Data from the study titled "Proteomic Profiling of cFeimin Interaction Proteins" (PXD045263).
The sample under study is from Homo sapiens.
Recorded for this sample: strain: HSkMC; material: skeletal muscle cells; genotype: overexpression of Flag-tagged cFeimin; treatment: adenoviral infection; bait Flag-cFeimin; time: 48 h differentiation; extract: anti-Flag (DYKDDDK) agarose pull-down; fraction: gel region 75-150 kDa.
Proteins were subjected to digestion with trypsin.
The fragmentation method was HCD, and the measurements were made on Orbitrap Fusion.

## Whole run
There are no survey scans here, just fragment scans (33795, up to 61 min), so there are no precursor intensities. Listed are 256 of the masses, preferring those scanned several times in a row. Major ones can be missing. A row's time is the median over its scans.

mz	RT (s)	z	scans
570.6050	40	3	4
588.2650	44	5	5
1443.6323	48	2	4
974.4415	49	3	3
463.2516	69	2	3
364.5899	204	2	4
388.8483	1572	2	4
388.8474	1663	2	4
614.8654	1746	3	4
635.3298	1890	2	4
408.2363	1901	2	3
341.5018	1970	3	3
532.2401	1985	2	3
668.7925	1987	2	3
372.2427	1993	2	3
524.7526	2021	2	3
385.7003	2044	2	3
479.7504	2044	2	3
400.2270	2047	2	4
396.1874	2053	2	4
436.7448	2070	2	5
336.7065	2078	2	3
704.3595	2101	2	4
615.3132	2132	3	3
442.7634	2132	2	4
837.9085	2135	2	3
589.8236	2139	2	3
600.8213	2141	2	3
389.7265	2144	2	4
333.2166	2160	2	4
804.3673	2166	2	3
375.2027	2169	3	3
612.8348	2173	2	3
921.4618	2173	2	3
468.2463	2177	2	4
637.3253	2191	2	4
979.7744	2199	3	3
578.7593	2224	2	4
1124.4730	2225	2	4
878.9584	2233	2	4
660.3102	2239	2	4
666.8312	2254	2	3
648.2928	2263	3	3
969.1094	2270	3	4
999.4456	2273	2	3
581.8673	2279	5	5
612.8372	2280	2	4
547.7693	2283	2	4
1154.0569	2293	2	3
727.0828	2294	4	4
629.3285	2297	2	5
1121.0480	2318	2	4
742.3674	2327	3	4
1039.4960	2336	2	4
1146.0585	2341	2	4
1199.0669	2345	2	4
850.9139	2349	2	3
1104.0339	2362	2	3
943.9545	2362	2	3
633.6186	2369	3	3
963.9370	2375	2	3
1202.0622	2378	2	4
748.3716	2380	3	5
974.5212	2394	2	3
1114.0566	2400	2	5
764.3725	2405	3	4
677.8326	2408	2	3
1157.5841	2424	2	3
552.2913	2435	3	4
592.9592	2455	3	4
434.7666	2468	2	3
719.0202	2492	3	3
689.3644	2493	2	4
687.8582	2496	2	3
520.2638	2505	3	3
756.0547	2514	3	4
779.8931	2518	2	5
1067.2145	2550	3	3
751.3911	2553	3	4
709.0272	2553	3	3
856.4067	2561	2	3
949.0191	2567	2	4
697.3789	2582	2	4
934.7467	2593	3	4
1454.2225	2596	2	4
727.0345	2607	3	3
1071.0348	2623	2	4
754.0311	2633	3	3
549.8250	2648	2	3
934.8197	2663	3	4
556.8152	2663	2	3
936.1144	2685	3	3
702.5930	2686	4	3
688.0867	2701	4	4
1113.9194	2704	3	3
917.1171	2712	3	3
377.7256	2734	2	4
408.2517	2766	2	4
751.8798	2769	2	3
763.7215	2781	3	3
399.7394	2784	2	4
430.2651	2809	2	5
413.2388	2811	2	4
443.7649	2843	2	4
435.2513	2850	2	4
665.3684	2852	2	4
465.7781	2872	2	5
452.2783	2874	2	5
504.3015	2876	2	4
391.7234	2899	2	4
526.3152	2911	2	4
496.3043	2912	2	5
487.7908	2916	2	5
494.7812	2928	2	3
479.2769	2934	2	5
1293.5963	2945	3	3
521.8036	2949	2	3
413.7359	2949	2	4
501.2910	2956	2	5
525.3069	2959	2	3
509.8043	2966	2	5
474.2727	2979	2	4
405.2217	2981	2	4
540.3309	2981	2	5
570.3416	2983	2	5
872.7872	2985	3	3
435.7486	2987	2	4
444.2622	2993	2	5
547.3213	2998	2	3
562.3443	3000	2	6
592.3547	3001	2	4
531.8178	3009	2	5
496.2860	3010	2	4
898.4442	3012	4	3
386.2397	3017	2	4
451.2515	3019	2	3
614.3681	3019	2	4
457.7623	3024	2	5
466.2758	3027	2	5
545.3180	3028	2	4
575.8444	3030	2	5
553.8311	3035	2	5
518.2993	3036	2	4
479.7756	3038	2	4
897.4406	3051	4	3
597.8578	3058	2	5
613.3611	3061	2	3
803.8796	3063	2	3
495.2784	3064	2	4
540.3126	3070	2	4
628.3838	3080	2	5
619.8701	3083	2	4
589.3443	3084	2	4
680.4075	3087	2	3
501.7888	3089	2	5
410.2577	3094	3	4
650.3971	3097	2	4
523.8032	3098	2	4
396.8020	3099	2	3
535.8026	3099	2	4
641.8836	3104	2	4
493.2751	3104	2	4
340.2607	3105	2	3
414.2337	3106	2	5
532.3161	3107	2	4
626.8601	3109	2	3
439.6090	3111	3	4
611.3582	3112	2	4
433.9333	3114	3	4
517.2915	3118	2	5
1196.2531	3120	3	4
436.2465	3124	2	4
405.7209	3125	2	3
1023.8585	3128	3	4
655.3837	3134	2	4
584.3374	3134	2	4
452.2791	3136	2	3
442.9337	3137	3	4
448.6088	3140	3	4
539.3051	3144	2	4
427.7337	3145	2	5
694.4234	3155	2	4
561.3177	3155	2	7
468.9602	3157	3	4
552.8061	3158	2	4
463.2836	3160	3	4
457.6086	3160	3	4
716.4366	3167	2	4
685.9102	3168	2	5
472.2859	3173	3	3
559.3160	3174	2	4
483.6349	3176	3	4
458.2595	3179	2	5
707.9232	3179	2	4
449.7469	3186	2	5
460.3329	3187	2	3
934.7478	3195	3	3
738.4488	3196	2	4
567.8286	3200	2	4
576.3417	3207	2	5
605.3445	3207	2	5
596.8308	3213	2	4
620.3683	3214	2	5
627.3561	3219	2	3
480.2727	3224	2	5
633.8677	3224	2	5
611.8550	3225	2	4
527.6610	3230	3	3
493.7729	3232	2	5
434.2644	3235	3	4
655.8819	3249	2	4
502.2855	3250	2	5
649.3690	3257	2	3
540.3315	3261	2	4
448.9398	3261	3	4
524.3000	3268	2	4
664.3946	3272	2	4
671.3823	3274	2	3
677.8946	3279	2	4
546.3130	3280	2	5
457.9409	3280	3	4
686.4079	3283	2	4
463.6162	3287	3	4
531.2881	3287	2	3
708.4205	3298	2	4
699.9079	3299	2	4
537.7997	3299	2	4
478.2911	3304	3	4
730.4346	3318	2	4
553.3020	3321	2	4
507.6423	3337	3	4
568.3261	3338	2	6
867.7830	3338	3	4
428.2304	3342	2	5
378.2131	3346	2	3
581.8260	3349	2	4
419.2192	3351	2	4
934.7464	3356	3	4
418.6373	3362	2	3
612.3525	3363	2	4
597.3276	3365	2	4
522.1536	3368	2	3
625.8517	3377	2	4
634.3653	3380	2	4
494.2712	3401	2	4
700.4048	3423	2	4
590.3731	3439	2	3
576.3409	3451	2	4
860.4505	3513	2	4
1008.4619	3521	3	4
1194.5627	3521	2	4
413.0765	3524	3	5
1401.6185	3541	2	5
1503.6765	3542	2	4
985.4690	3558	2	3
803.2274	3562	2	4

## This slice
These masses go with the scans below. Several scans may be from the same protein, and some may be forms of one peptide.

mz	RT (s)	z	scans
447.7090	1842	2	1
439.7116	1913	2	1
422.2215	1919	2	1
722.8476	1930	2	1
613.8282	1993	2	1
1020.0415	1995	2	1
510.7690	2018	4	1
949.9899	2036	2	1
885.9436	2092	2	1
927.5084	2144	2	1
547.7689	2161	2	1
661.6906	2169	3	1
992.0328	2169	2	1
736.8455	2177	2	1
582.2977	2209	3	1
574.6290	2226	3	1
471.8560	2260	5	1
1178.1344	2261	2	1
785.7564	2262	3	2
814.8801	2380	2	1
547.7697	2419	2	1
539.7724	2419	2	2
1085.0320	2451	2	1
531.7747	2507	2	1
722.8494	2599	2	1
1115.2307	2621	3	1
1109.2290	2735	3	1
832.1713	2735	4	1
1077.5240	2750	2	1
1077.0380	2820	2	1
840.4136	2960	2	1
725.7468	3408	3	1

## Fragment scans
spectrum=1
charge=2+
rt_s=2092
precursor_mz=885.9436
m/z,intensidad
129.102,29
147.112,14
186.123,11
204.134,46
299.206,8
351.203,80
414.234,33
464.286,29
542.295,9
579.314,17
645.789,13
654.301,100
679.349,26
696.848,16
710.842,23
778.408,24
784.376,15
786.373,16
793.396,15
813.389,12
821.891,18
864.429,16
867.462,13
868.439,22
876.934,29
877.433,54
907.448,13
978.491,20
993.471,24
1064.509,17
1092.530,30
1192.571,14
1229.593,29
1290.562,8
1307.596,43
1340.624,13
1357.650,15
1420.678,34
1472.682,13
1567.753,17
Peak labels:
y1+	147.112
y2+	204.134
y3+	351.203
y4+	464.286
y5+	579.314
y7+	778.408
y8+	907.448
y9+	978.491
y10+	1092.530
y11+	1229.593
y12+	1357.650
y13+	1472.682
y14++	786.373
y15++	821.891
b3+	299.206
b4+	414.234
b5+	542.295
b6+	679.349
b7+	793.396
b8+	864.429
b9+	993.471
b10+	1064.509
b11+	1192.571
b12+	1307.596
b12++	654.301
b13+	1420.678
b13++	710.842
b14+	1567.753
b14++	784.376
y1-H2O+	129.102
y2-H2O+	186.123
y12-NH3+	1340.624
y15-NH3++	813.389
b12-NH3+	1290.562
b12-NH3++	645.789
precursor-H2O++	876.934
precursor-NH3++	877.433
Proposed sequence: KAVDQHNAEAQDIFGK (99%)

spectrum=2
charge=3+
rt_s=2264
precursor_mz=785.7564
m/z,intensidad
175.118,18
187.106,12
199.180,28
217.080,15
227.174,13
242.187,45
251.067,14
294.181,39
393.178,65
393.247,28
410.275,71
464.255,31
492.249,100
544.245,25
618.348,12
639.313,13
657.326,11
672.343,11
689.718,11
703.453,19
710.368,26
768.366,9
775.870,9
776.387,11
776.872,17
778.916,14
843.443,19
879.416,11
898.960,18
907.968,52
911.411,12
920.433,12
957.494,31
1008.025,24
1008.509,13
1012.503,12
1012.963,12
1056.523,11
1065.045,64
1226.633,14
Peak labels:
y1+	175.118
y5+	618.348
y11+	1226.633
y14++	778.916
y15++	843.443
y16++	907.968
y17++	957.494
y18++	1008.025
y19++	1065.045
b2+	227.174
b12++	672.343
y16-H2O++	898.960
y19-NH3++	1056.523
a2+	199.180
Proposed sequence: LLNTVEETTKDVSGLHSKLDR (99%)

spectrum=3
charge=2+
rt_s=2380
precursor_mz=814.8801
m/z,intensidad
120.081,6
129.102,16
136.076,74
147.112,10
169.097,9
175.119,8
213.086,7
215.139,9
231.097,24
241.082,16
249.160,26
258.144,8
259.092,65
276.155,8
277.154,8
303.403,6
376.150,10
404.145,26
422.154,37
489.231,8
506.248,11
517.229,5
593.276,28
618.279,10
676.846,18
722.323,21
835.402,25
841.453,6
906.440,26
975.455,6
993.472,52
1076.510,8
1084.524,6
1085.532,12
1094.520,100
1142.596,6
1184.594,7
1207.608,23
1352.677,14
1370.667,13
Peak labels:
y1+	147.112
y2+	276.155
y4+	506.248
y5+	593.276
y6+	722.323
y7+	835.402
y8+	906.440
y9+	993.472
y10+	1094.520
y11+	1207.608
y12+	1370.667
b2+	259.092
b3+	422.154
y1-H2O+	129.102
y2-H2O+	258.144
y9-H2O+	975.455
y10-H2O+	1076.510
b2-H2O+	241.082
b3-H2O+	404.145
b4-H2O+	517.229
b5-H2O+	618.279
a2+	231.097
int. IT	215.139
int. YI-CO	249.160
int. YI	277.154
imm(Y)	136.076
Proposed sequence: EEYITSALESTEEK (99%)

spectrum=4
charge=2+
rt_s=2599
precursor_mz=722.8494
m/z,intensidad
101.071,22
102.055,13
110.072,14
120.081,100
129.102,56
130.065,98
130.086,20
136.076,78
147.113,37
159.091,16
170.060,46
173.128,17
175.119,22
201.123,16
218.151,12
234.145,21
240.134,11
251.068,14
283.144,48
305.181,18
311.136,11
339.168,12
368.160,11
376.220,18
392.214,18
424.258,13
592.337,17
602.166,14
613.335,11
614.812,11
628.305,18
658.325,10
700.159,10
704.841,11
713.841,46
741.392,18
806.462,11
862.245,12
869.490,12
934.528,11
Peak labels:
y1+	147.113
y2+	234.145
y3+	305.181
y4+	376.220
y6+	628.305
y7+	741.392
y8+	869.490
y11++	614.812
y12++	658.325
y1-H2O+	129.102
y1-NH3+	130.086
a1+	102.055
precursor-H2O++	713.841
imm(H)	110.072
Proposed sequence: ESTEEKLHDAASK (99%)

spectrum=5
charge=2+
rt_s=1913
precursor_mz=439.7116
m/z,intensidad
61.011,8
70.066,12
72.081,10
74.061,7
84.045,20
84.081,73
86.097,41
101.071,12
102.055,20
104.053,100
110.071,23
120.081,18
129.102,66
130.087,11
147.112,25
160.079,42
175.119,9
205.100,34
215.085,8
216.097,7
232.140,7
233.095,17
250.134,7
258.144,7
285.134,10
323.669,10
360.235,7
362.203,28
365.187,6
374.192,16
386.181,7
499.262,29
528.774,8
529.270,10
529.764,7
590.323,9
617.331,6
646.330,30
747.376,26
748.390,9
Peak labels:
y1+	147.112
y3+	362.203
y4+	499.262
y4++	250.134
y5+	646.330
y5++	323.669
y6+	747.376
y6++	374.192
b2+	233.095
y1-H2O+	129.102
y1-NH3+	130.087
y2-NH3+	258.144
y6-H2O++	365.187
b2-H2O+	215.085
a2+	205.100
int. SQ	216.097
int. FH	285.134
int. TFH	386.181
imm(T)	74.061
imm(Q-NH3)	84.045
imm(K-NH3)	84.081
imm(Q)	101.071
imm(M)	104.053
imm(H)	110.071
imm(F)	120.081
Proposed sequence: MTFHSQK (99%)

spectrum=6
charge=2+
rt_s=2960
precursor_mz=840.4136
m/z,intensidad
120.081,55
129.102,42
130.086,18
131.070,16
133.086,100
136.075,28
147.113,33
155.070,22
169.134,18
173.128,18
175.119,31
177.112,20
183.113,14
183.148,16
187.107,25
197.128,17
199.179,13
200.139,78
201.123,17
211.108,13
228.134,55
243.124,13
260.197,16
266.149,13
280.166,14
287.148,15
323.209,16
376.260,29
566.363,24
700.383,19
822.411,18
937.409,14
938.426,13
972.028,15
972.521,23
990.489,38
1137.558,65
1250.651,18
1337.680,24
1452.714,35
Peak labels:
y1+	147.113
y2+	260.197
y8+	990.489
y9+	1137.558
y10+	1250.651
y11+	1337.680
y12+	1452.714
b2+	228.134
y1-H2O+	129.102
y1-NH3+	130.086
b2-NH3+	211.108
a2+	200.139
int. SL-CO	173.128
int. SL-H2O	183.113
int. SL	201.123
imm(F)	120.081
Proposed sequence: NLN(deam)SLFNNMEELIK (98%)

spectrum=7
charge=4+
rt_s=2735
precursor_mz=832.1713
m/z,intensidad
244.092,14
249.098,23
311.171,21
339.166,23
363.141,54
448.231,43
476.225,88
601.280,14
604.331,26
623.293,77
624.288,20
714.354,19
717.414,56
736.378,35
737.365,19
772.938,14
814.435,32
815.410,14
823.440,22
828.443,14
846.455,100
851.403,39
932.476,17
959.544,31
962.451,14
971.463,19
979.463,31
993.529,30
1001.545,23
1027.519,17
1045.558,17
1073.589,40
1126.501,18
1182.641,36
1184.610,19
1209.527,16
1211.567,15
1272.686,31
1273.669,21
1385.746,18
Peak labels:
y5+	604.331
y6+	717.414
y7+	846.455
y8+	959.544
y9+	1073.589
y11+	1272.686
y17++	993.529
b2+	249.098
b3+	363.141
b4+	476.225
b5+	623.293
b6+	736.378
b7+	851.403
b8+	979.463
b9+	1126.501
y7-H2O+	828.443
y10-NH3+	1184.610
b10-H2O+	1209.527
a4+	448.231
int. DQ	244.092
Proposed sequence: (pyro)-QHNIFLDQM(ox)TIDEDKLIAQNLELNETIK (99%)

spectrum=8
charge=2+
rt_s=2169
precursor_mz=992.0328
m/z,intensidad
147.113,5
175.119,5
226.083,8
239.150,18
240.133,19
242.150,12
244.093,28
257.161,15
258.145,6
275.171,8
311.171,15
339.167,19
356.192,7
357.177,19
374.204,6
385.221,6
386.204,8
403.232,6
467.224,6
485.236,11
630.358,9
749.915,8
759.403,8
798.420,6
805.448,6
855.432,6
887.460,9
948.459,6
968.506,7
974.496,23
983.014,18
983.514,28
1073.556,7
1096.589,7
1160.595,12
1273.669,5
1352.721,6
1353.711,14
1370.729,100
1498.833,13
Peak labels:
y1+	147.113
y2+	275.171
y3+	403.232
y5+	630.358
y6+	759.403
y7+	887.460
y9+	1073.556
y10+	1160.595
y11+	1273.669
y12+	1370.729
y13+	1498.833
y13++	749.915
b2+	244.093
b3+	357.177
b4+	485.236
b10+	1096.589
b12+	1353.711
y2-H2O+	257.161
y2-NH3+	258.145
y3-H2O+	385.221
y3-NH3+	386.204
y8-H2O+	968.506
y12-H2O+	1352.721
b2-H2O+	226.083
b3-H2O+	339.167
b4-H2O+	467.224
precursor-H2O++	983.014
precursor-NH3++	983.514
int. IQ	242.150
int. NIQ	356.192
Proposed sequence: ENIQKPLSSVQENIQQK (99%)

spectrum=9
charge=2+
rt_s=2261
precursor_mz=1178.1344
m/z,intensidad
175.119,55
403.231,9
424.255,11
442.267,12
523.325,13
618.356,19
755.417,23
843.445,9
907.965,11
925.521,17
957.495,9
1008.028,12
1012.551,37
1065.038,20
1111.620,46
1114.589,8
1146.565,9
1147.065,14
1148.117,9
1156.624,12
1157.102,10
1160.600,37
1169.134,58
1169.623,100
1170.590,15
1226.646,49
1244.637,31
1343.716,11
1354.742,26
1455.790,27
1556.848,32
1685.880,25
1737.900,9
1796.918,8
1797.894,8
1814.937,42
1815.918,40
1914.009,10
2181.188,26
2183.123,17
Same neutral mass as scan 2, at another charge and at about the same time. Recurring here: scan 2's y1+, y5+, y11+, y15++, y16++, y17++, y18++ and y19++.
Peak labels:
y1+	175.119
y3+	403.231
y5+	618.356
y6+	755.417
y8+	925.521
y9+	1012.551
y10+	1111.620
y11+	1226.646
y12+	1354.742
y13+	1455.790
y14+	1556.848
y15+	1685.880
y15++	843.445
y16+	1814.937
y16++	907.965
y17+	1914.009
y17++	957.495
y18++	1008.028
y19++	1065.038
b4+	442.267
b11+	1244.637
b12+	1343.716
b16+	1737.900
y16-H2O+	1796.918
y16-NH3+	1797.894
b4-H2O+	424.255
b5-H2O+	523.325
precursor-H2O++	1169.134
precursor-NH3++	1169.623
Proposed sequence: LLNTVEETTKDVSGLHSKLDR (99%)

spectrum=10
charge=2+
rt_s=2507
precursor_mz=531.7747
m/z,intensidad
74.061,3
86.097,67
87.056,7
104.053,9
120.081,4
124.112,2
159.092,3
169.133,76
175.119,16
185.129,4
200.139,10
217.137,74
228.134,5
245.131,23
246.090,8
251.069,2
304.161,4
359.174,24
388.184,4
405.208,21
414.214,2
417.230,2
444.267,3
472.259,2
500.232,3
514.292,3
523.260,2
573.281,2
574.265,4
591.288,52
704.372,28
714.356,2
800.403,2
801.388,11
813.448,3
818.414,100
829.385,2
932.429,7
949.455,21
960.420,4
Peak labels:
y1+	175.119
y2+	304.161
y3+	405.208
y4+	591.288
y5+	704.372
y6+	818.414
y7+	949.455
b2+	245.131
b3+	359.174
b4+	472.259
y3-NH3+	388.184
y4-H2O+	573.281
y4-NH3+	574.265
y6-H2O+	800.403
y6-NH3+	801.388
y7-NH3+	932.429
a2+	217.137
a4+	444.267
precursor-NH3++	523.260
int. NL-CO	200.139
int. NL	228.134
int. MN	246.090
int. NLW	414.214
imm(T)	74.061
imm(L/I)	86.097
imm(N)	87.056
imm(M)	104.053
imm(W)	159.092
Proposed sequence: LMNLWTER (99%)

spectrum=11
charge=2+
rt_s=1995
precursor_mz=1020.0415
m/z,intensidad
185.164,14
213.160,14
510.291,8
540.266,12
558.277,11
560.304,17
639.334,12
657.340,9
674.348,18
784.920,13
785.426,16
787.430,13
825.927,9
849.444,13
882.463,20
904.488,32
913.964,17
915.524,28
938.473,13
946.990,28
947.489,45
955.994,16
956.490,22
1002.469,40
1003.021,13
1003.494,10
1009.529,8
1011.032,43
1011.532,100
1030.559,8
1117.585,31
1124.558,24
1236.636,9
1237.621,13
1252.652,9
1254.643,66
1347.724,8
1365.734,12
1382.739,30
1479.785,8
Peak labels:
y5+	560.304
y6+	674.348
y7+	787.430
y8+	915.524
y9+	1030.559
y10+	1117.585
y11+	1254.643
y12+	1382.739
y14++	784.920
y15++	849.444
y16++	913.964
b2+	213.160
b5+	558.277
b6+	657.340
b9+	1009.529
b10+	1124.558
b11+	1252.652
b12+	1365.734
b13+	1479.785
b15++	825.927
b16++	882.463
b17++	946.990
y11-H2O+	1236.636
y11-NH3+	1237.621
b5-H2O+	540.266
b6-H2O+	639.334
b8-H2O+	904.488
b12-H2O+	1347.724
b17-NH3++	938.473
a2+	185.164
precursor-H2O++	1011.032
precursor-NH3++	1011.532
y14++ 13C	785.426
b17++ 13C	947.489
Proposed sequence: LVEESVKHSDKLNGNLEK (99%)

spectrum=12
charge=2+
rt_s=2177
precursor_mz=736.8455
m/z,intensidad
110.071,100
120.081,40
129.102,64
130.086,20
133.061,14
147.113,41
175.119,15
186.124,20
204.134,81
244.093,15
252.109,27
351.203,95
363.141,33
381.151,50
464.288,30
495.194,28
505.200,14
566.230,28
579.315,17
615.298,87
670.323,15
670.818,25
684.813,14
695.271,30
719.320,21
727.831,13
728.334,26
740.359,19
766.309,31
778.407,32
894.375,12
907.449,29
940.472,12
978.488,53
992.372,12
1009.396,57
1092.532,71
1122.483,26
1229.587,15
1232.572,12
Relative to scan 1, this peptide measures about 298.20 Da lighter. Recurring here: scan 1's y3+, y4+, y5+, y7+, y8+, y9+, y10+ and y11+. Moved by the same mass: that scan's b5+ to 244.093 (b2+ here), b6+ to 381.151 (b3+ here), b7+ to 495.194 (b4+ here), b8+ to 566.230 (b5+ here), b9+ to 695.271 (b6+ here).
Peak labels:
y1+	147.113
y2+	204.134
y3+	351.203
y4+	464.288
y5+	579.315
y7+	778.407
y8+	907.449
y9+	978.488
y10+	1092.532
y11+	1229.587
y11++	615.298
b2+	244.093
b3+	381.151
b4+	495.194
b5+	566.230
b6+	695.271
b7+	766.309
b8+	894.375
b9+	1009.396
b9++	505.200
b10+	1122.483
y1-H2O+	129.102
y1-NH3+	130.086
y2-H2O+	186.124
y12-H2O++	670.323
y12-NH3++	670.818
b3-H2O+	363.141
b9-NH3+	992.372
precursor-H2O++	727.831
precursor-NH3++	728.334
int. HN	252.109
imm(H)	110.071
imm(F)	120.081
Proposed sequence: DQHNAEAQDIFGK (99%)

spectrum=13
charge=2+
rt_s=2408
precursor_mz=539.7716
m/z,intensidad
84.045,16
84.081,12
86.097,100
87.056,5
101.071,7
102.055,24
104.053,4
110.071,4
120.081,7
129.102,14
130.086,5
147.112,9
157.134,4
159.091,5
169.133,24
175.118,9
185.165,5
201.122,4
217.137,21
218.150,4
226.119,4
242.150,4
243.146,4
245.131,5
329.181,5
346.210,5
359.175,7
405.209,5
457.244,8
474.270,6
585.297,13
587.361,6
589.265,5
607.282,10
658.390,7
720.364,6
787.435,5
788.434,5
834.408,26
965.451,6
Compared with scan 10, the neutral mass is about 15.99 Da heavier. The peaks in common include scan 10's b2+, b3+, y1+ and y3+. Moved by the same mass: scan 10's y4+ to 607.282, y5+ to 720.364, y6+ to 834.408, y7+ to 965.451.
Peak labels:
y1+	175.118
y3+	405.209
y4+	607.282
y5+	720.364
y6+	834.408
y7+	965.451
b2+	245.131
b3+	359.175
y4-H2O+	589.265
a2+	217.137
imm(E-H2O)	84.045
imm(L/I)	86.097
imm(N)	87.056
imm(E)	102.055
imm(M)	104.053
imm(W)	159.091
Proposed sequence: LMNLW(ox)TER (90%)

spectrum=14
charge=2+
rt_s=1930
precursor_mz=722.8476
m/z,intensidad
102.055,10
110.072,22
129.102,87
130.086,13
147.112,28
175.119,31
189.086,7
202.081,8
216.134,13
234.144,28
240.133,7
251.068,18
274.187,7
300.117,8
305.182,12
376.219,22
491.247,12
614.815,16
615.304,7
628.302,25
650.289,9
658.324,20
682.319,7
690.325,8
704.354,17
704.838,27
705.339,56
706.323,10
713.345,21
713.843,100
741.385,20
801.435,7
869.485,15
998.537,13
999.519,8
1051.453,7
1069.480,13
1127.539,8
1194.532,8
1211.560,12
The same precursor as scan 4, but 11 min earlier. The peaks in common include that scan's y2+, y3+, y4+, y6+, y7+, y8+, y11++ and y12++.
Peak labels:
y1+	147.112
y2+	234.144
y3+	305.182
y4+	376.219
y5+	491.247
y6+	628.302
y7+	741.385
y8+	869.485
y9+	998.537
y11++	614.815
y12++	658.324
b9+	1069.480
b11+	1211.560
y1-H2O+	129.102
y1-NH3+	130.086
y2-H2O+	216.134
b3-H2O+	300.117
b9-H2O+	1051.453
b11-NH3+	1194.532
a1+	102.055
a2+	189.086
precursor-H2O++	713.843
imm(H)	110.072
Proposed sequence: ESTEEKLHDAASK (99%)

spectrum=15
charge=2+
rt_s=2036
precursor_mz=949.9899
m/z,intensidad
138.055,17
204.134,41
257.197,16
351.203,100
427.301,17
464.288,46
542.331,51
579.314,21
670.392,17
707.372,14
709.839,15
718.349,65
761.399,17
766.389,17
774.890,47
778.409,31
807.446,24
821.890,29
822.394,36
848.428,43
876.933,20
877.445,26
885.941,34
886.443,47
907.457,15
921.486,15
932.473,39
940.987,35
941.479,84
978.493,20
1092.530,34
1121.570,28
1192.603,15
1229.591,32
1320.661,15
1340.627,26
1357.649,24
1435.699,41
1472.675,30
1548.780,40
Against scan 1, the neutral mass is about 128.09 Da heavier. Recurring here: that scan's y7+, y8+, y9+, y10+, y11+, y12+, y13+ and y15++. Moved by the same mass: scan 1's b3+ to 427.301 (b4+ here), b4+ to 542.331 (b5+ here), b5+ to 670.392 (b6+ here), b6+ to 807.446 (b7+ here), b7+ to 921.486 (b8+ here).
Peak labels:
y2+	204.134
y3+	351.203
y4+	464.288
y5+	579.314
y6+	707.372
y7+	778.409
y8+	907.457
y9+	978.493
y10+	1092.530
y11+	1229.591
y12+	1357.649
y13+	1472.675
y15++	821.890
y16++	885.941
b2+	257.197
b4+	427.301
b5+	542.331
b6+	670.392
b7+	807.446
b8+	921.486
b10+	1121.570
b11+	1192.603
b12+	1320.661
b13+	1435.699
b13++	718.349
b14+	1548.780
b14++	774.890
b15++	848.428
b16++	876.933
y12-NH3+	1340.627
b13-NH3++	709.839
precursor-H2O++	940.987
precursor-NH3++	941.479
y15++ 13C	822.394
y16++ 13C	886.443
Proposed sequence: KKAVDQHNAEAQDIFGK (99%)

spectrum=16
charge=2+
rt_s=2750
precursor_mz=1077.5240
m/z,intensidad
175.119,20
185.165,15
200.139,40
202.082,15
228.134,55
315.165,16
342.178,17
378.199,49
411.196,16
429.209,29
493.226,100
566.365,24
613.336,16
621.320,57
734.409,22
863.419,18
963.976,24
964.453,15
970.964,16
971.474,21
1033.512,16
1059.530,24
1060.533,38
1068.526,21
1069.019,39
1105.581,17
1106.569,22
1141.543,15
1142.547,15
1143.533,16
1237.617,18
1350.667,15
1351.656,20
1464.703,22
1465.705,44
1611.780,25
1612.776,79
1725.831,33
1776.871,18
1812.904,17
Relative to scan 6, this peptide measures about 474.22 Da heavier. Shared peaks include scan 6's b2+. Shifted by that mass: scan 6's y1+ to 621.320 (y6+ here), y2+ to 734.409 (y7+ here).
Peak labels:
y4+	378.199
y5+	493.226
y6+	621.320
y7+	734.409
y10+	1105.581
y12+	1350.667
y13+	1465.705
y14+	1612.776
y15+	1725.831
y15++	863.419
y16+	1812.904
y17++	963.976
b2+	228.134
b3+	342.178
b4+	429.209
b15+	1776.871
b4-H2O+	411.196
a2+	200.139
precursor-H2O++	1068.526
precursor-NH3++	1069.019
int. NS	202.082
int. LNS	315.165
Proposed sequence: NLNSLFN(deam)NMEELIKDGSSK (75%) or NLNSLFNN(deam)MEELIKDGSSK (10%) or another sequence or form (15%)
Same sequence; the site is what is uncertain.

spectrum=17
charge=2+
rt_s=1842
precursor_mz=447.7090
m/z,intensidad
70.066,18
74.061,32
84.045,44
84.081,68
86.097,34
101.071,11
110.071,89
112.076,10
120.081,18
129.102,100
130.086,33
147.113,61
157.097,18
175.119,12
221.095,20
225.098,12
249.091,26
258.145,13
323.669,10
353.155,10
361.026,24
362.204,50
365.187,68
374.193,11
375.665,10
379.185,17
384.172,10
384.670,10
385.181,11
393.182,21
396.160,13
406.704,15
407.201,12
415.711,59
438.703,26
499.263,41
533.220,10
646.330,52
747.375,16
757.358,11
Compared with scan 5, the neutral mass is about 15.99 Da heavier. Recurring here: that scan's y1+, y3+, y4+, y5+, y5++, y6+ and y6++. Moved by the same mass: that scan's b2+ to 249.091.
Peak labels:
y1+	147.113
y3+	362.204
y4+	499.263
y5+	646.330
y5++	323.669
y6+	747.375
y6++	374.193
b2+	249.091
b3+	396.160
b4+	533.220
y1-H2O+	129.102
y1-NH3+	130.086
y2-NH3+	258.145
y6-H2O++	365.187
a2+	221.095
precursor-CH4SO++	415.711
precursor-H2O++	438.703
int. HS	225.098
int. HSQ	353.155
imm(T)	74.061
imm(Q-NH3)	84.045
imm(K-NH3)	84.081
imm(Q)	101.071
imm(H)	110.071
imm(F)	120.081
Proposed sequence: M(ox)TFHSQK (99%)

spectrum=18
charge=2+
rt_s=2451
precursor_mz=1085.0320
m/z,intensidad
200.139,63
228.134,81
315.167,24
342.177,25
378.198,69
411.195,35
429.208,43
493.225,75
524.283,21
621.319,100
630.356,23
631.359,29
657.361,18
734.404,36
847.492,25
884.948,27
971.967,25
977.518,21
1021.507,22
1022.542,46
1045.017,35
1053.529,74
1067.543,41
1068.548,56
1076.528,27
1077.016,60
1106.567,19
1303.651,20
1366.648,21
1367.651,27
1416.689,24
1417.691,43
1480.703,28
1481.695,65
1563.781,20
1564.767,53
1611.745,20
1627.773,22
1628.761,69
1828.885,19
Peak labels:
y4+	378.198
y5+	493.225
y6+	621.319
y7+	734.404
y8+	847.492
y12+	1366.648
y13+	1480.703
y14+	1627.773
b2+	228.134
b3+	342.177
b4+	429.208
y13-CH4SO+	1416.689
b4-H2O+	411.195
b5-H2O+	524.283
a2+	200.139
int. LNS	315.167
y12+ 13C	1367.651
Proposed sequence: NLNSLFNNM(ox)EELIKDGSSK (99%)

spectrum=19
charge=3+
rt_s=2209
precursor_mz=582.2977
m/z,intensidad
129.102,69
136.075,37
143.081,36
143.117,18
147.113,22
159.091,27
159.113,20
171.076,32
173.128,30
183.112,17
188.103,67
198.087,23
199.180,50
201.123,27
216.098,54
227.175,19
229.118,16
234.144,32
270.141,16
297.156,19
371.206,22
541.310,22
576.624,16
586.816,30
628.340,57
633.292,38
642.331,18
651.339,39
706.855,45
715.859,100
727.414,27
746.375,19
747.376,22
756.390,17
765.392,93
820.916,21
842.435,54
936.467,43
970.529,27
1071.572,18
Peak labels:
y1+	147.113
y2+	234.144
y3+	371.206
y5+	541.310
y6+	628.340
y7+	727.414
y8+	842.435
y9+	970.529
y10+	1071.572
y11++	586.816
y12++	651.339
y13++	715.859
y14++	765.392
b2+	216.098
y1-H2O+	129.102
y12-H2O++	642.331
y13-H2O++	706.855
y14-H2O++	756.390
b2-H2O+	198.087
b3-H2O+	297.156
a2+	188.103
precursor-NH3+++	576.624
int. TV-CO	173.128
int. TV-H2O	183.112
int. TV	201.123
int. VE	229.118
Proposed sequence: NTVEETTKDVSGLHSK (99%)

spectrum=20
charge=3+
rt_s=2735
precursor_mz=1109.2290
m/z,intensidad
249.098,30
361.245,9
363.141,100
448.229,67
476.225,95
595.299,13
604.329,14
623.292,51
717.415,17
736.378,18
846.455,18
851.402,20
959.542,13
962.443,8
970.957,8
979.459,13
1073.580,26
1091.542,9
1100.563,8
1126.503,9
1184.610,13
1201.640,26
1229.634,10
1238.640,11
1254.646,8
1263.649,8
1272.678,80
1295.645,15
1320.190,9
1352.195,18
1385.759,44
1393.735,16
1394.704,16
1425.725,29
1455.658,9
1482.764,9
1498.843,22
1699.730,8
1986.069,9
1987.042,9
The same neutral mass as scan 7, at another charge and at about the same time. Recurring here: scan 7's b8+, b9+, y5+, y6+, y7+, y8+, y9+ and y11+.
Peak labels:
y3+	361.245
y5+	604.329
y6+	717.415
y7+	846.455
y8+	959.542
y9+	1073.580
y10+	1201.640
y11+	1272.678
y12+	1385.759
y13+	1498.843
y22++	1295.645
y23++	1352.195
y24++	1425.725
b2+	249.098
b3+	363.141
b4+	476.225
b5+	623.292
b6+	736.378
b7+	851.402
b8+	979.459
b9+	1126.503
b12+	1455.658
b14+	1699.730
b16++	970.957
y10-NH3+	1184.610
y21-NH3++	1229.634
y22-CH4SO++	1263.649
y23-CH4SO++	1320.190
b8-NH3+	962.443
a4+	448.229
a5+	595.299
Proposed sequence: (pyro)-QHNIFLDQM(ox)TIDEDKLIAQNLELNETIK (99%)

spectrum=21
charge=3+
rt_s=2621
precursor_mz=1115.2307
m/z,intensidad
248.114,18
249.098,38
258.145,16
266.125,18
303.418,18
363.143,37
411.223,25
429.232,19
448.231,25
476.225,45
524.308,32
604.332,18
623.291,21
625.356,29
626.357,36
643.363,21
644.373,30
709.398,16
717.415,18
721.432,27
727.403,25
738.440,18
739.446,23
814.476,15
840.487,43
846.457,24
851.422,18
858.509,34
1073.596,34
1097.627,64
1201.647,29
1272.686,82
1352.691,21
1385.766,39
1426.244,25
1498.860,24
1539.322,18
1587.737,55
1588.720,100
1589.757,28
Peak labels:
y5+	604.332
y6+	717.415
y7+	846.457
y9+	1073.596
y10+	1201.647
y11+	1272.686
y12+	1385.766
y13+	1498.860
y23++	1352.691
y24++	1426.244
b2+	266.125
b10++	623.291
b2-H2O+	248.114
b2-NH3+	249.098
b3-NH3+	363.143
b4-NH3+	476.225
Proposed sequence: QHNIFLDQ(deam)M(ox)TIDEDKLIAQNLELNETIK (40%) or QHN(deam)IFLDQM(ox)TIDEDKLIAQNLELNETIK (20%) or QHNIFLDQM(ox)TIDEDKLIAQNLELNETIK picked at isotope +1 (15%) or another sequence or form (25%)

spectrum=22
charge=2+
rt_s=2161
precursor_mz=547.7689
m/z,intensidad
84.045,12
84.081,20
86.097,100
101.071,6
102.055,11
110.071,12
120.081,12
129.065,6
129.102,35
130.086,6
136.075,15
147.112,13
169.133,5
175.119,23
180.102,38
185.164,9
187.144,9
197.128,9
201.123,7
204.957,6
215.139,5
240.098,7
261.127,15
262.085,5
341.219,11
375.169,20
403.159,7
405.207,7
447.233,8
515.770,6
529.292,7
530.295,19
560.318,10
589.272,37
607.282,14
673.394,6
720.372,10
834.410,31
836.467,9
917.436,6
Relative to scan 13, this peptide measures about 15.99 Da heavier. Shared peaks include scan 13's y1+, y3+, y4+, y5+ and y6+. Moved by the same mass: that scan's b2+ to 261.127, b3+ to 375.169.
Peak labels:
y1+	175.119
y3+	405.207
y4+	607.282
y5+	720.372
y6+	834.410
b2+	261.127
b3+	375.169
y4-H2O+	589.272
b2-CH4SO+	197.128
precursor-CH4SO++	515.770
int. M(ox)N	262.085
imm(E-H2O)	84.045
imm(L/I)	86.097
imm(E)	102.055
Proposed sequence: LM(ox)NLW(ox)TER (90%)

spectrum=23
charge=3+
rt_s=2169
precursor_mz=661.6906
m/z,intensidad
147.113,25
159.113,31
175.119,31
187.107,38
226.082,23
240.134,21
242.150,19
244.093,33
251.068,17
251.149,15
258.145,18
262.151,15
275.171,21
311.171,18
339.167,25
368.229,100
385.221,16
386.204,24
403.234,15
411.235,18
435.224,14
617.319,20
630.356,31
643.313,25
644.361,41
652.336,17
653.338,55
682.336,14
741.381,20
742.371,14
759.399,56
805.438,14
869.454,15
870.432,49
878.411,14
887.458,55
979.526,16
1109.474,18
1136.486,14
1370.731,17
The same neutral mass as scan 8, in a different charge state and at about the same time. Recurring here: scan 8's b2+, y1+, y2+, y3+, y5+, y6+, y7+ and y12+.
Peak labels:
y1+	147.113
y2+	275.171
y3+	403.234
y5+	630.356
y6+	759.399
y7+	887.458
y12+	1370.731
b2+	244.093
y2-NH3+	258.145
y3-H2O+	385.221
y3-NH3+	386.204
y6-NH3+	742.371
y7-H2O+	869.454
y7-NH3+	870.432
y7-H2O++	435.224
y14-NH3++	805.438
b2-H2O+	226.082
b3-H2O+	339.167
b9-H2O+	979.526
int. SV-CO	159.113
int. SV	187.107
int. IQ	242.150
Proposed sequence: ENIQKPLSSVQENIQQK (99%)

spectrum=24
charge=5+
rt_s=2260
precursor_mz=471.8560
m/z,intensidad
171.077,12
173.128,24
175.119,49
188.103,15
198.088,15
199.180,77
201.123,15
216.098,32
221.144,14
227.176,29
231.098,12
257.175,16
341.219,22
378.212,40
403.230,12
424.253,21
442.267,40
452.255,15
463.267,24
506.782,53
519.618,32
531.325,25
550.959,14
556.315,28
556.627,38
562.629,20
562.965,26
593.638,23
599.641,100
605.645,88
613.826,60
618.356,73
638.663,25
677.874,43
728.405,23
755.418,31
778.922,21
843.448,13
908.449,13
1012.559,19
The same neutral mass as scan 2, in a different charge state and at about the same time. Recurring here: scan 2's b2+, y1+, y5+, y14++ and y15++.
Peak labels:
y1+	175.119
y3+	403.230
y4+	531.325
y5+	618.356
y6+	755.418
y6++	378.212
y8++	463.267
y9+	1012.559
y9++	506.782
y10++	556.315
y11++	613.826
y12++	677.874
y12+++	452.255
y13++	728.405
y14++	778.922
y14+++	519.618
y15++	843.448
y15+++	562.629
y16+++	605.645
y17+++	638.663
b2+	227.176
b3+	341.219
b4+	442.267
b4-H2O+	424.253
a2+	199.180
int. TV-CO	173.128
int. NT-CO	188.103
int. NT-H2O	198.088
int. TV	201.123
int. NT	216.098
int. ET	231.098
y15+++ 13C	562.965
Proposed sequence: LLNTVEETTKDVSGLHSKLDR (99%)

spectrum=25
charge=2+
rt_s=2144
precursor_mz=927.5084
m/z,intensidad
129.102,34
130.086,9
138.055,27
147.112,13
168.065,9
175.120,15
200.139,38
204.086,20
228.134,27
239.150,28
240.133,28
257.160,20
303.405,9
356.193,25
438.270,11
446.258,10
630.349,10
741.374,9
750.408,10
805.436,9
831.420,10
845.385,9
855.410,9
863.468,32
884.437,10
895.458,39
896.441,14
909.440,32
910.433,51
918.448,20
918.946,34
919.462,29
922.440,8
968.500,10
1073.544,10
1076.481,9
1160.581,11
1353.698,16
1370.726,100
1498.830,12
Against scan 23, this peptide measures about 129.05 Da lighter. The peaks in common include that scan's y1+, y5+ and y12+.
Peak labels:
y1+	147.112
y5+	630.349
y9+	1073.544
y10+	1160.581
y12+	1370.726
y13+	1498.830
b2+	228.134
b3+	356.193
y1-H2O+	129.102
y1-NH3+	130.086
y2-H2O+	257.160
y6-H2O+	741.374
y8-H2O+	968.500
y12-NH3+	1353.698
y14-NH3++	805.436
a2+	200.139
Proposed sequence: NIQKPLSSVQENIQQK (90%)

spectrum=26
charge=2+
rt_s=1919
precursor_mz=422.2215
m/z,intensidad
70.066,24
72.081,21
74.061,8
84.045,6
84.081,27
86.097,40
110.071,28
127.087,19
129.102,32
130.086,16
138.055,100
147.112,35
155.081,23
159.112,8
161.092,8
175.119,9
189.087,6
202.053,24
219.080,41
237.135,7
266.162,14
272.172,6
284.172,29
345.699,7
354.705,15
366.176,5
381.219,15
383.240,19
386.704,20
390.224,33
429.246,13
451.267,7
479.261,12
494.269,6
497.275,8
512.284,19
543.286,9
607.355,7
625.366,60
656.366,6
Peak labels:
y1+	147.112
y2+	284.172
y3+	383.240
y4+	512.284
y5+	625.366
y6++	386.704
b2+	219.080
y1-H2O+	129.102
y1-NH3+	130.086
y2-H2O+	266.162
y4-H2O+	494.269
y5-H2O+	607.355
y6-CH4SO++	354.705
b2-CH4SO+	155.081
precursor-CH4SO++	390.224
int. VH	237.135
int. EVH	366.176
int. LEVH	479.261
imm(V)	72.081
imm(E-H2O)	84.045
imm(K-NH3)	84.081
imm(L/I)	86.097
imm(H)	110.071
Proposed sequence: AM(ox)LEVHK (99%)

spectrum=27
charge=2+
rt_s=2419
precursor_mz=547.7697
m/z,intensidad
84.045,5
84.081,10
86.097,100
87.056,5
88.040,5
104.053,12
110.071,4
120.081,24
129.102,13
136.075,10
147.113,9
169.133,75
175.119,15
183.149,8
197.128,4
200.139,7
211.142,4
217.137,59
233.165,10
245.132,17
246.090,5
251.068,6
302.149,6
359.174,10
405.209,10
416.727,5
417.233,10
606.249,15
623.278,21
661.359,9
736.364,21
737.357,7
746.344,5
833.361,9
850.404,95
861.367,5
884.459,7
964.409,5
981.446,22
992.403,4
Compared with scan 10, this peptide measures about 31.99 Da heavier. Shared peaks include scan 10's b2+, b3+, y1+ and y3+. Moved by the same mass: scan 10's y4+ to 623.278, y5+ to 736.364, y6+ to 850.404, y7+ to 981.446.
Peak labels:
y1+	175.119
y3+	405.209
y4+	623.278
y5+	736.364
y6+	850.404
y7+	981.446
b2+	245.132
b3+	359.174
y4-NH3+	606.249
a2+	217.137
int. MN	246.090
imm(E-H2O)	84.045
imm(L/I)	86.097
imm(N)	87.056
imm(M)	104.053
Proposed sequence: LMNLW(diox)TER (90%)

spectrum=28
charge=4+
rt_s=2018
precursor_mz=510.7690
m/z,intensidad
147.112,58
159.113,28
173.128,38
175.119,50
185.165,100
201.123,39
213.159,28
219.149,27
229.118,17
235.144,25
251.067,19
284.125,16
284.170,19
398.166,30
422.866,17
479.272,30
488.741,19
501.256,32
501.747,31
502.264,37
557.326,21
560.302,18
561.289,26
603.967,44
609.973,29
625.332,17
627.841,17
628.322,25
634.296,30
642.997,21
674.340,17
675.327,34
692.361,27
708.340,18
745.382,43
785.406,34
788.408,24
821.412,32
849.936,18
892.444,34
Against scan 11, the neutral mass is about 0.98 Da heavier. The peaks in common include scan 11's b2+ and y5+. Moved by the same mass, divided by the ion's charge: that scan's y6+ to 675.327, y7+ to 788.408, y14++ to 785.406, y15++ to 849.936.
Peak labels:
y1+	147.112
y5+	560.302
y6+	675.327
y7+	788.408
y11++	628.322
y12++	692.361
y14++	785.406
y15++	849.936
y16+++	609.973
y17+++	642.997
b2+	213.159
a2+	185.165
Proposed sequence: LVEESVKHSDKLN(deam)GNLEK (85%) or LVEESVKHSDKLNGN(deam)LEK (15%)
Same sequence; the site is what is uncertain.

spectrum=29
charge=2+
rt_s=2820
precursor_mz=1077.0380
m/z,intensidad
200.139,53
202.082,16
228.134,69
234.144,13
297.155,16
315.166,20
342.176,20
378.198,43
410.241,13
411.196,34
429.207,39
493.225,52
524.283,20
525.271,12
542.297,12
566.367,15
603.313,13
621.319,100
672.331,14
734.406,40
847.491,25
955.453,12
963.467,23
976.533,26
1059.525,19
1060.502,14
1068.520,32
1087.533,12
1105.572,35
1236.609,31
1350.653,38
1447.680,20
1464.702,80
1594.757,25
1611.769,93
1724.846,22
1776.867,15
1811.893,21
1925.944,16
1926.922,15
Compared with scan 18, this peptide measures about 15.99 Da lighter. The peaks in common include scan 18's b2+, b3+, b4+, y4+, y5+, y6+, y7+ and y8+. Moved by the same mass: scan 18's y12+ to 1350.653, y13+ to 1464.702, y14+ to 1611.769.
Peak labels:
y2+	234.144
y4+	378.198
y5+	493.225
y6+	621.319
y7+	734.406
y8+	847.491
y9+	976.533
y10+	1105.572
y11+	1236.609
y12+	1350.653
y13+	1464.702
y14+	1611.769
y15+	1724.846
y16+	1811.893
y17+	1925.944
y17++	963.467
b2+	228.134
b3+	342.176
b4+	429.207
b5+	542.297
y6-H2O+	603.313
y13-NH3+	1447.680
y14-NH3+	1594.757
b4-H2O+	411.196
b5-H2O+	524.283
b5-NH3+	525.271
b6-NH3+	672.331
a2+	200.139
precursor-NH3++	1068.520
int. NS	202.082
int. LNS-H2O	297.155
int. LNS	315.166
Proposed sequence: NLNSLFNNMEELIKDGSSK (99%)

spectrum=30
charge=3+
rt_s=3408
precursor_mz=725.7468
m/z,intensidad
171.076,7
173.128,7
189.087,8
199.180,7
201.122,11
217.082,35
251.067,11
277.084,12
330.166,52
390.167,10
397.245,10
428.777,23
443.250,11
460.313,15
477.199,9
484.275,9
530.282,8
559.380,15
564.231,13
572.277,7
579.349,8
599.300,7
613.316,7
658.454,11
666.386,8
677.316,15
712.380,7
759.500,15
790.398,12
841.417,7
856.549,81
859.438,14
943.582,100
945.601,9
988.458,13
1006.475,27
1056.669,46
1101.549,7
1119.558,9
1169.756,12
Peak labels:
y4+	460.313
y5+	559.380
y6+	658.454
y7+	759.500
y8+	856.549
y8++	428.777
y9+	943.582
y10+	1056.669
y11+	1169.756
b2+	217.082
b3+	330.166
b4+	443.250
b5+	530.282
b8+	859.438
b9+	1006.475
b10+	1119.558
b6-H2O+	599.300
b9-H2O+	988.458
b10-H2O+	1101.549
a2+	189.087
int. LS-CO	173.128
int. LS	201.122
int. EM(ox)	277.084
int. LEM(ox)	390.167
int. PTVV	397.245
int. SLEM(ox)	477.199
int. PTVVS	484.275
Proposed sequence: TDLLSSLEM(ox)ILSPTVVSILK (99%)

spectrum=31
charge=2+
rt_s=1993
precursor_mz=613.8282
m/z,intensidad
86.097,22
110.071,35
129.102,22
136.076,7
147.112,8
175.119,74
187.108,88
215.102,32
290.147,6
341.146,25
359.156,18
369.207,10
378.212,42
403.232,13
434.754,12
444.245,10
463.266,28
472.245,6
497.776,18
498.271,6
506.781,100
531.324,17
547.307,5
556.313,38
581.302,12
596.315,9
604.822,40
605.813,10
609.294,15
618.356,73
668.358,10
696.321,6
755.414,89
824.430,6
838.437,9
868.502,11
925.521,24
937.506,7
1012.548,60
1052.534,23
Relative to scan 24, this peptide measures about 1128.60 Da lighter. Recurring here: that scan's y4+, y5+, y6+, y6++, y8++, y9+, y9++ and y10++.
Peak labels:
y1+	175.119
y2+	290.147
y3+	403.232
y4+	531.324
y5+	618.356
y6+	755.414
y6++	378.212
y7+	868.502
y7++	434.754
y8+	925.521
y8++	463.266
y9+	1012.548
y9++	506.781
y10++	556.313
b2+	215.102
b4+	359.156
b5+	472.245
b6+	609.294
b7+	696.321
b8+	824.430
b9+	937.506
b10+	1052.534
y6-H2O++	369.207
y9-H2O++	497.776
y9-NH3++	498.271
y10-H2O++	547.307
b4-H2O+	341.146
a2+	187.108
a5+	444.245
a6+	581.302
precursor-H2O++	604.822
imm(L/I)	86.097
imm(H)	110.071
Proposed sequence: DVSGLHSKLDR (99%)

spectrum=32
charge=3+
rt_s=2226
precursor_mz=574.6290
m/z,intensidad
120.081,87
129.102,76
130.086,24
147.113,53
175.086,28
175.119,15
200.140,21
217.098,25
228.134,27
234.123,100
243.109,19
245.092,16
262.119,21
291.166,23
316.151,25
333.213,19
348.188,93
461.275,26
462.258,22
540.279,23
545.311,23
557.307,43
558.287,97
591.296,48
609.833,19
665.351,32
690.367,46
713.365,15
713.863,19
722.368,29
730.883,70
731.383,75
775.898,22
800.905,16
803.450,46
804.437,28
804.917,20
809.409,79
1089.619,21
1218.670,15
Peak labels:
y1+	147.113
y3+	333.213
y4+	462.258
y5+	591.296
y6+	690.367
y7+	803.450
y10+	1089.619
y10++	545.311
y11++	609.833
y13++	730.883
b2+	262.119
y1-H2O+	129.102
y1-NH3+	130.086
y12-NH3++	665.351
y13-NH3++	722.368
b2-NH3+	245.092
a2+	234.123
int. NQ	243.109
int. ESV	316.151
imm(F)	120.081
y13++ 13C	731.383
Proposed sequence: NFNQEGTKLVEESVK (99%)

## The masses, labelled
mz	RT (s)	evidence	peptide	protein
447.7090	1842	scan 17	M(ox)TFHSQK	KIF11
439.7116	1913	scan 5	MTFHSQK	KIF11
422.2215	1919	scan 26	AM(ox)LEVHK	KIF11
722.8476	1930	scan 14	ESTEEKLHDAASK	KIF11
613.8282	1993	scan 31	DVSGLHSKLDR	KIF11
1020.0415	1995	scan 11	LVEESVKHSDKLNGNLEK	KIF11
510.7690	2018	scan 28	LVEESVKHSDKLN(deam)GNLEK (site uncertain)	KIF11
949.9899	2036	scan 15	KKAVDQHNAEAQDIFGK	KIF11
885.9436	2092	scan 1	KAVDQHNAEAQDIFGK	KIF11
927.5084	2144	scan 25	NIQKPLSSVQENIQQK	KIF11
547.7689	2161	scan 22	LM(ox)NLW(ox)TER	KIF11
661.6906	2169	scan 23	ENIQKPLSSVQENIQQK	KIF11
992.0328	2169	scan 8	ENIQKPLSSVQENIQQK	KIF11
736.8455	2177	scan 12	DQHNAEAQDIFGK	KIF11
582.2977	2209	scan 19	NTVEETTKDVSGLHSK	KIF11
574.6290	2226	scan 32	NFNQEGTKLVEESVK	KIF11
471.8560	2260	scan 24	LLNTVEETTKDVSGLHSKLDR	KIF11
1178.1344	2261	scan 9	LLNTVEETTKDVSGLHSKLDR	KIF11
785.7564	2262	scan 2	LLNTVEETTKDVSGLHSKLDR	KIF11
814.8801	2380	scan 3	EEYITSALESTEEK	KIF11
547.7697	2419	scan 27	LMNLW(diox)TER	KIF11
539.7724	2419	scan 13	LMNLW(ox)TER	KIF11
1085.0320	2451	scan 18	NLNSLFNNM(ox)EELIKDGSSK	KIF11
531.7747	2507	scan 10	LMNLWTER	KIF11
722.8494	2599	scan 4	ESTEEKLHDAASK	KIF11
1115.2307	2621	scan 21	QHNIFLDQ(deam)M(ox)TIDEDKLIAQNLELNETIK (only a guess)	KIF11, if the peptide is right
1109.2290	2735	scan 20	(pyro)-QHNIFLDQM(ox)TIDEDKLIAQNLELNETIK	KIF11
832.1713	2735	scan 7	(pyro)-QHNIFLDQM(ox)TIDEDKLIAQNLELNETIK	KIF11
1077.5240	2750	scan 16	NLNSLFN(deam)NMEELIKDGSSK (site uncertain)	KIF11
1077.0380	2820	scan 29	NLNSLFNNMEELIKDGSSK	KIF11
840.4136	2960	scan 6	NLN(deam)SLFNNMEELIK	KIF11
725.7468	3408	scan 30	TDLLSSLEM(ox)ILSPTVVSILK	KIF11

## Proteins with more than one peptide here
- Scans 1, 2, 3, 4, 5, 6, 7, 8, 9, 10, 11, 12, 13, 14, 15, 16, 17, 18, 19, 20, 22, 23, 24, 25, 26, 27, 28, 29, 30, 31 and 32: 19 peptides of Kinesin-like protein KIF11 (KIF11, P52732). These scans cover residues 478-555, 558-564, 630-649, 725-732, 741-757, 765-771, 785-810 and 876-903 of its 1056 residues. Scan 21 may belong here too.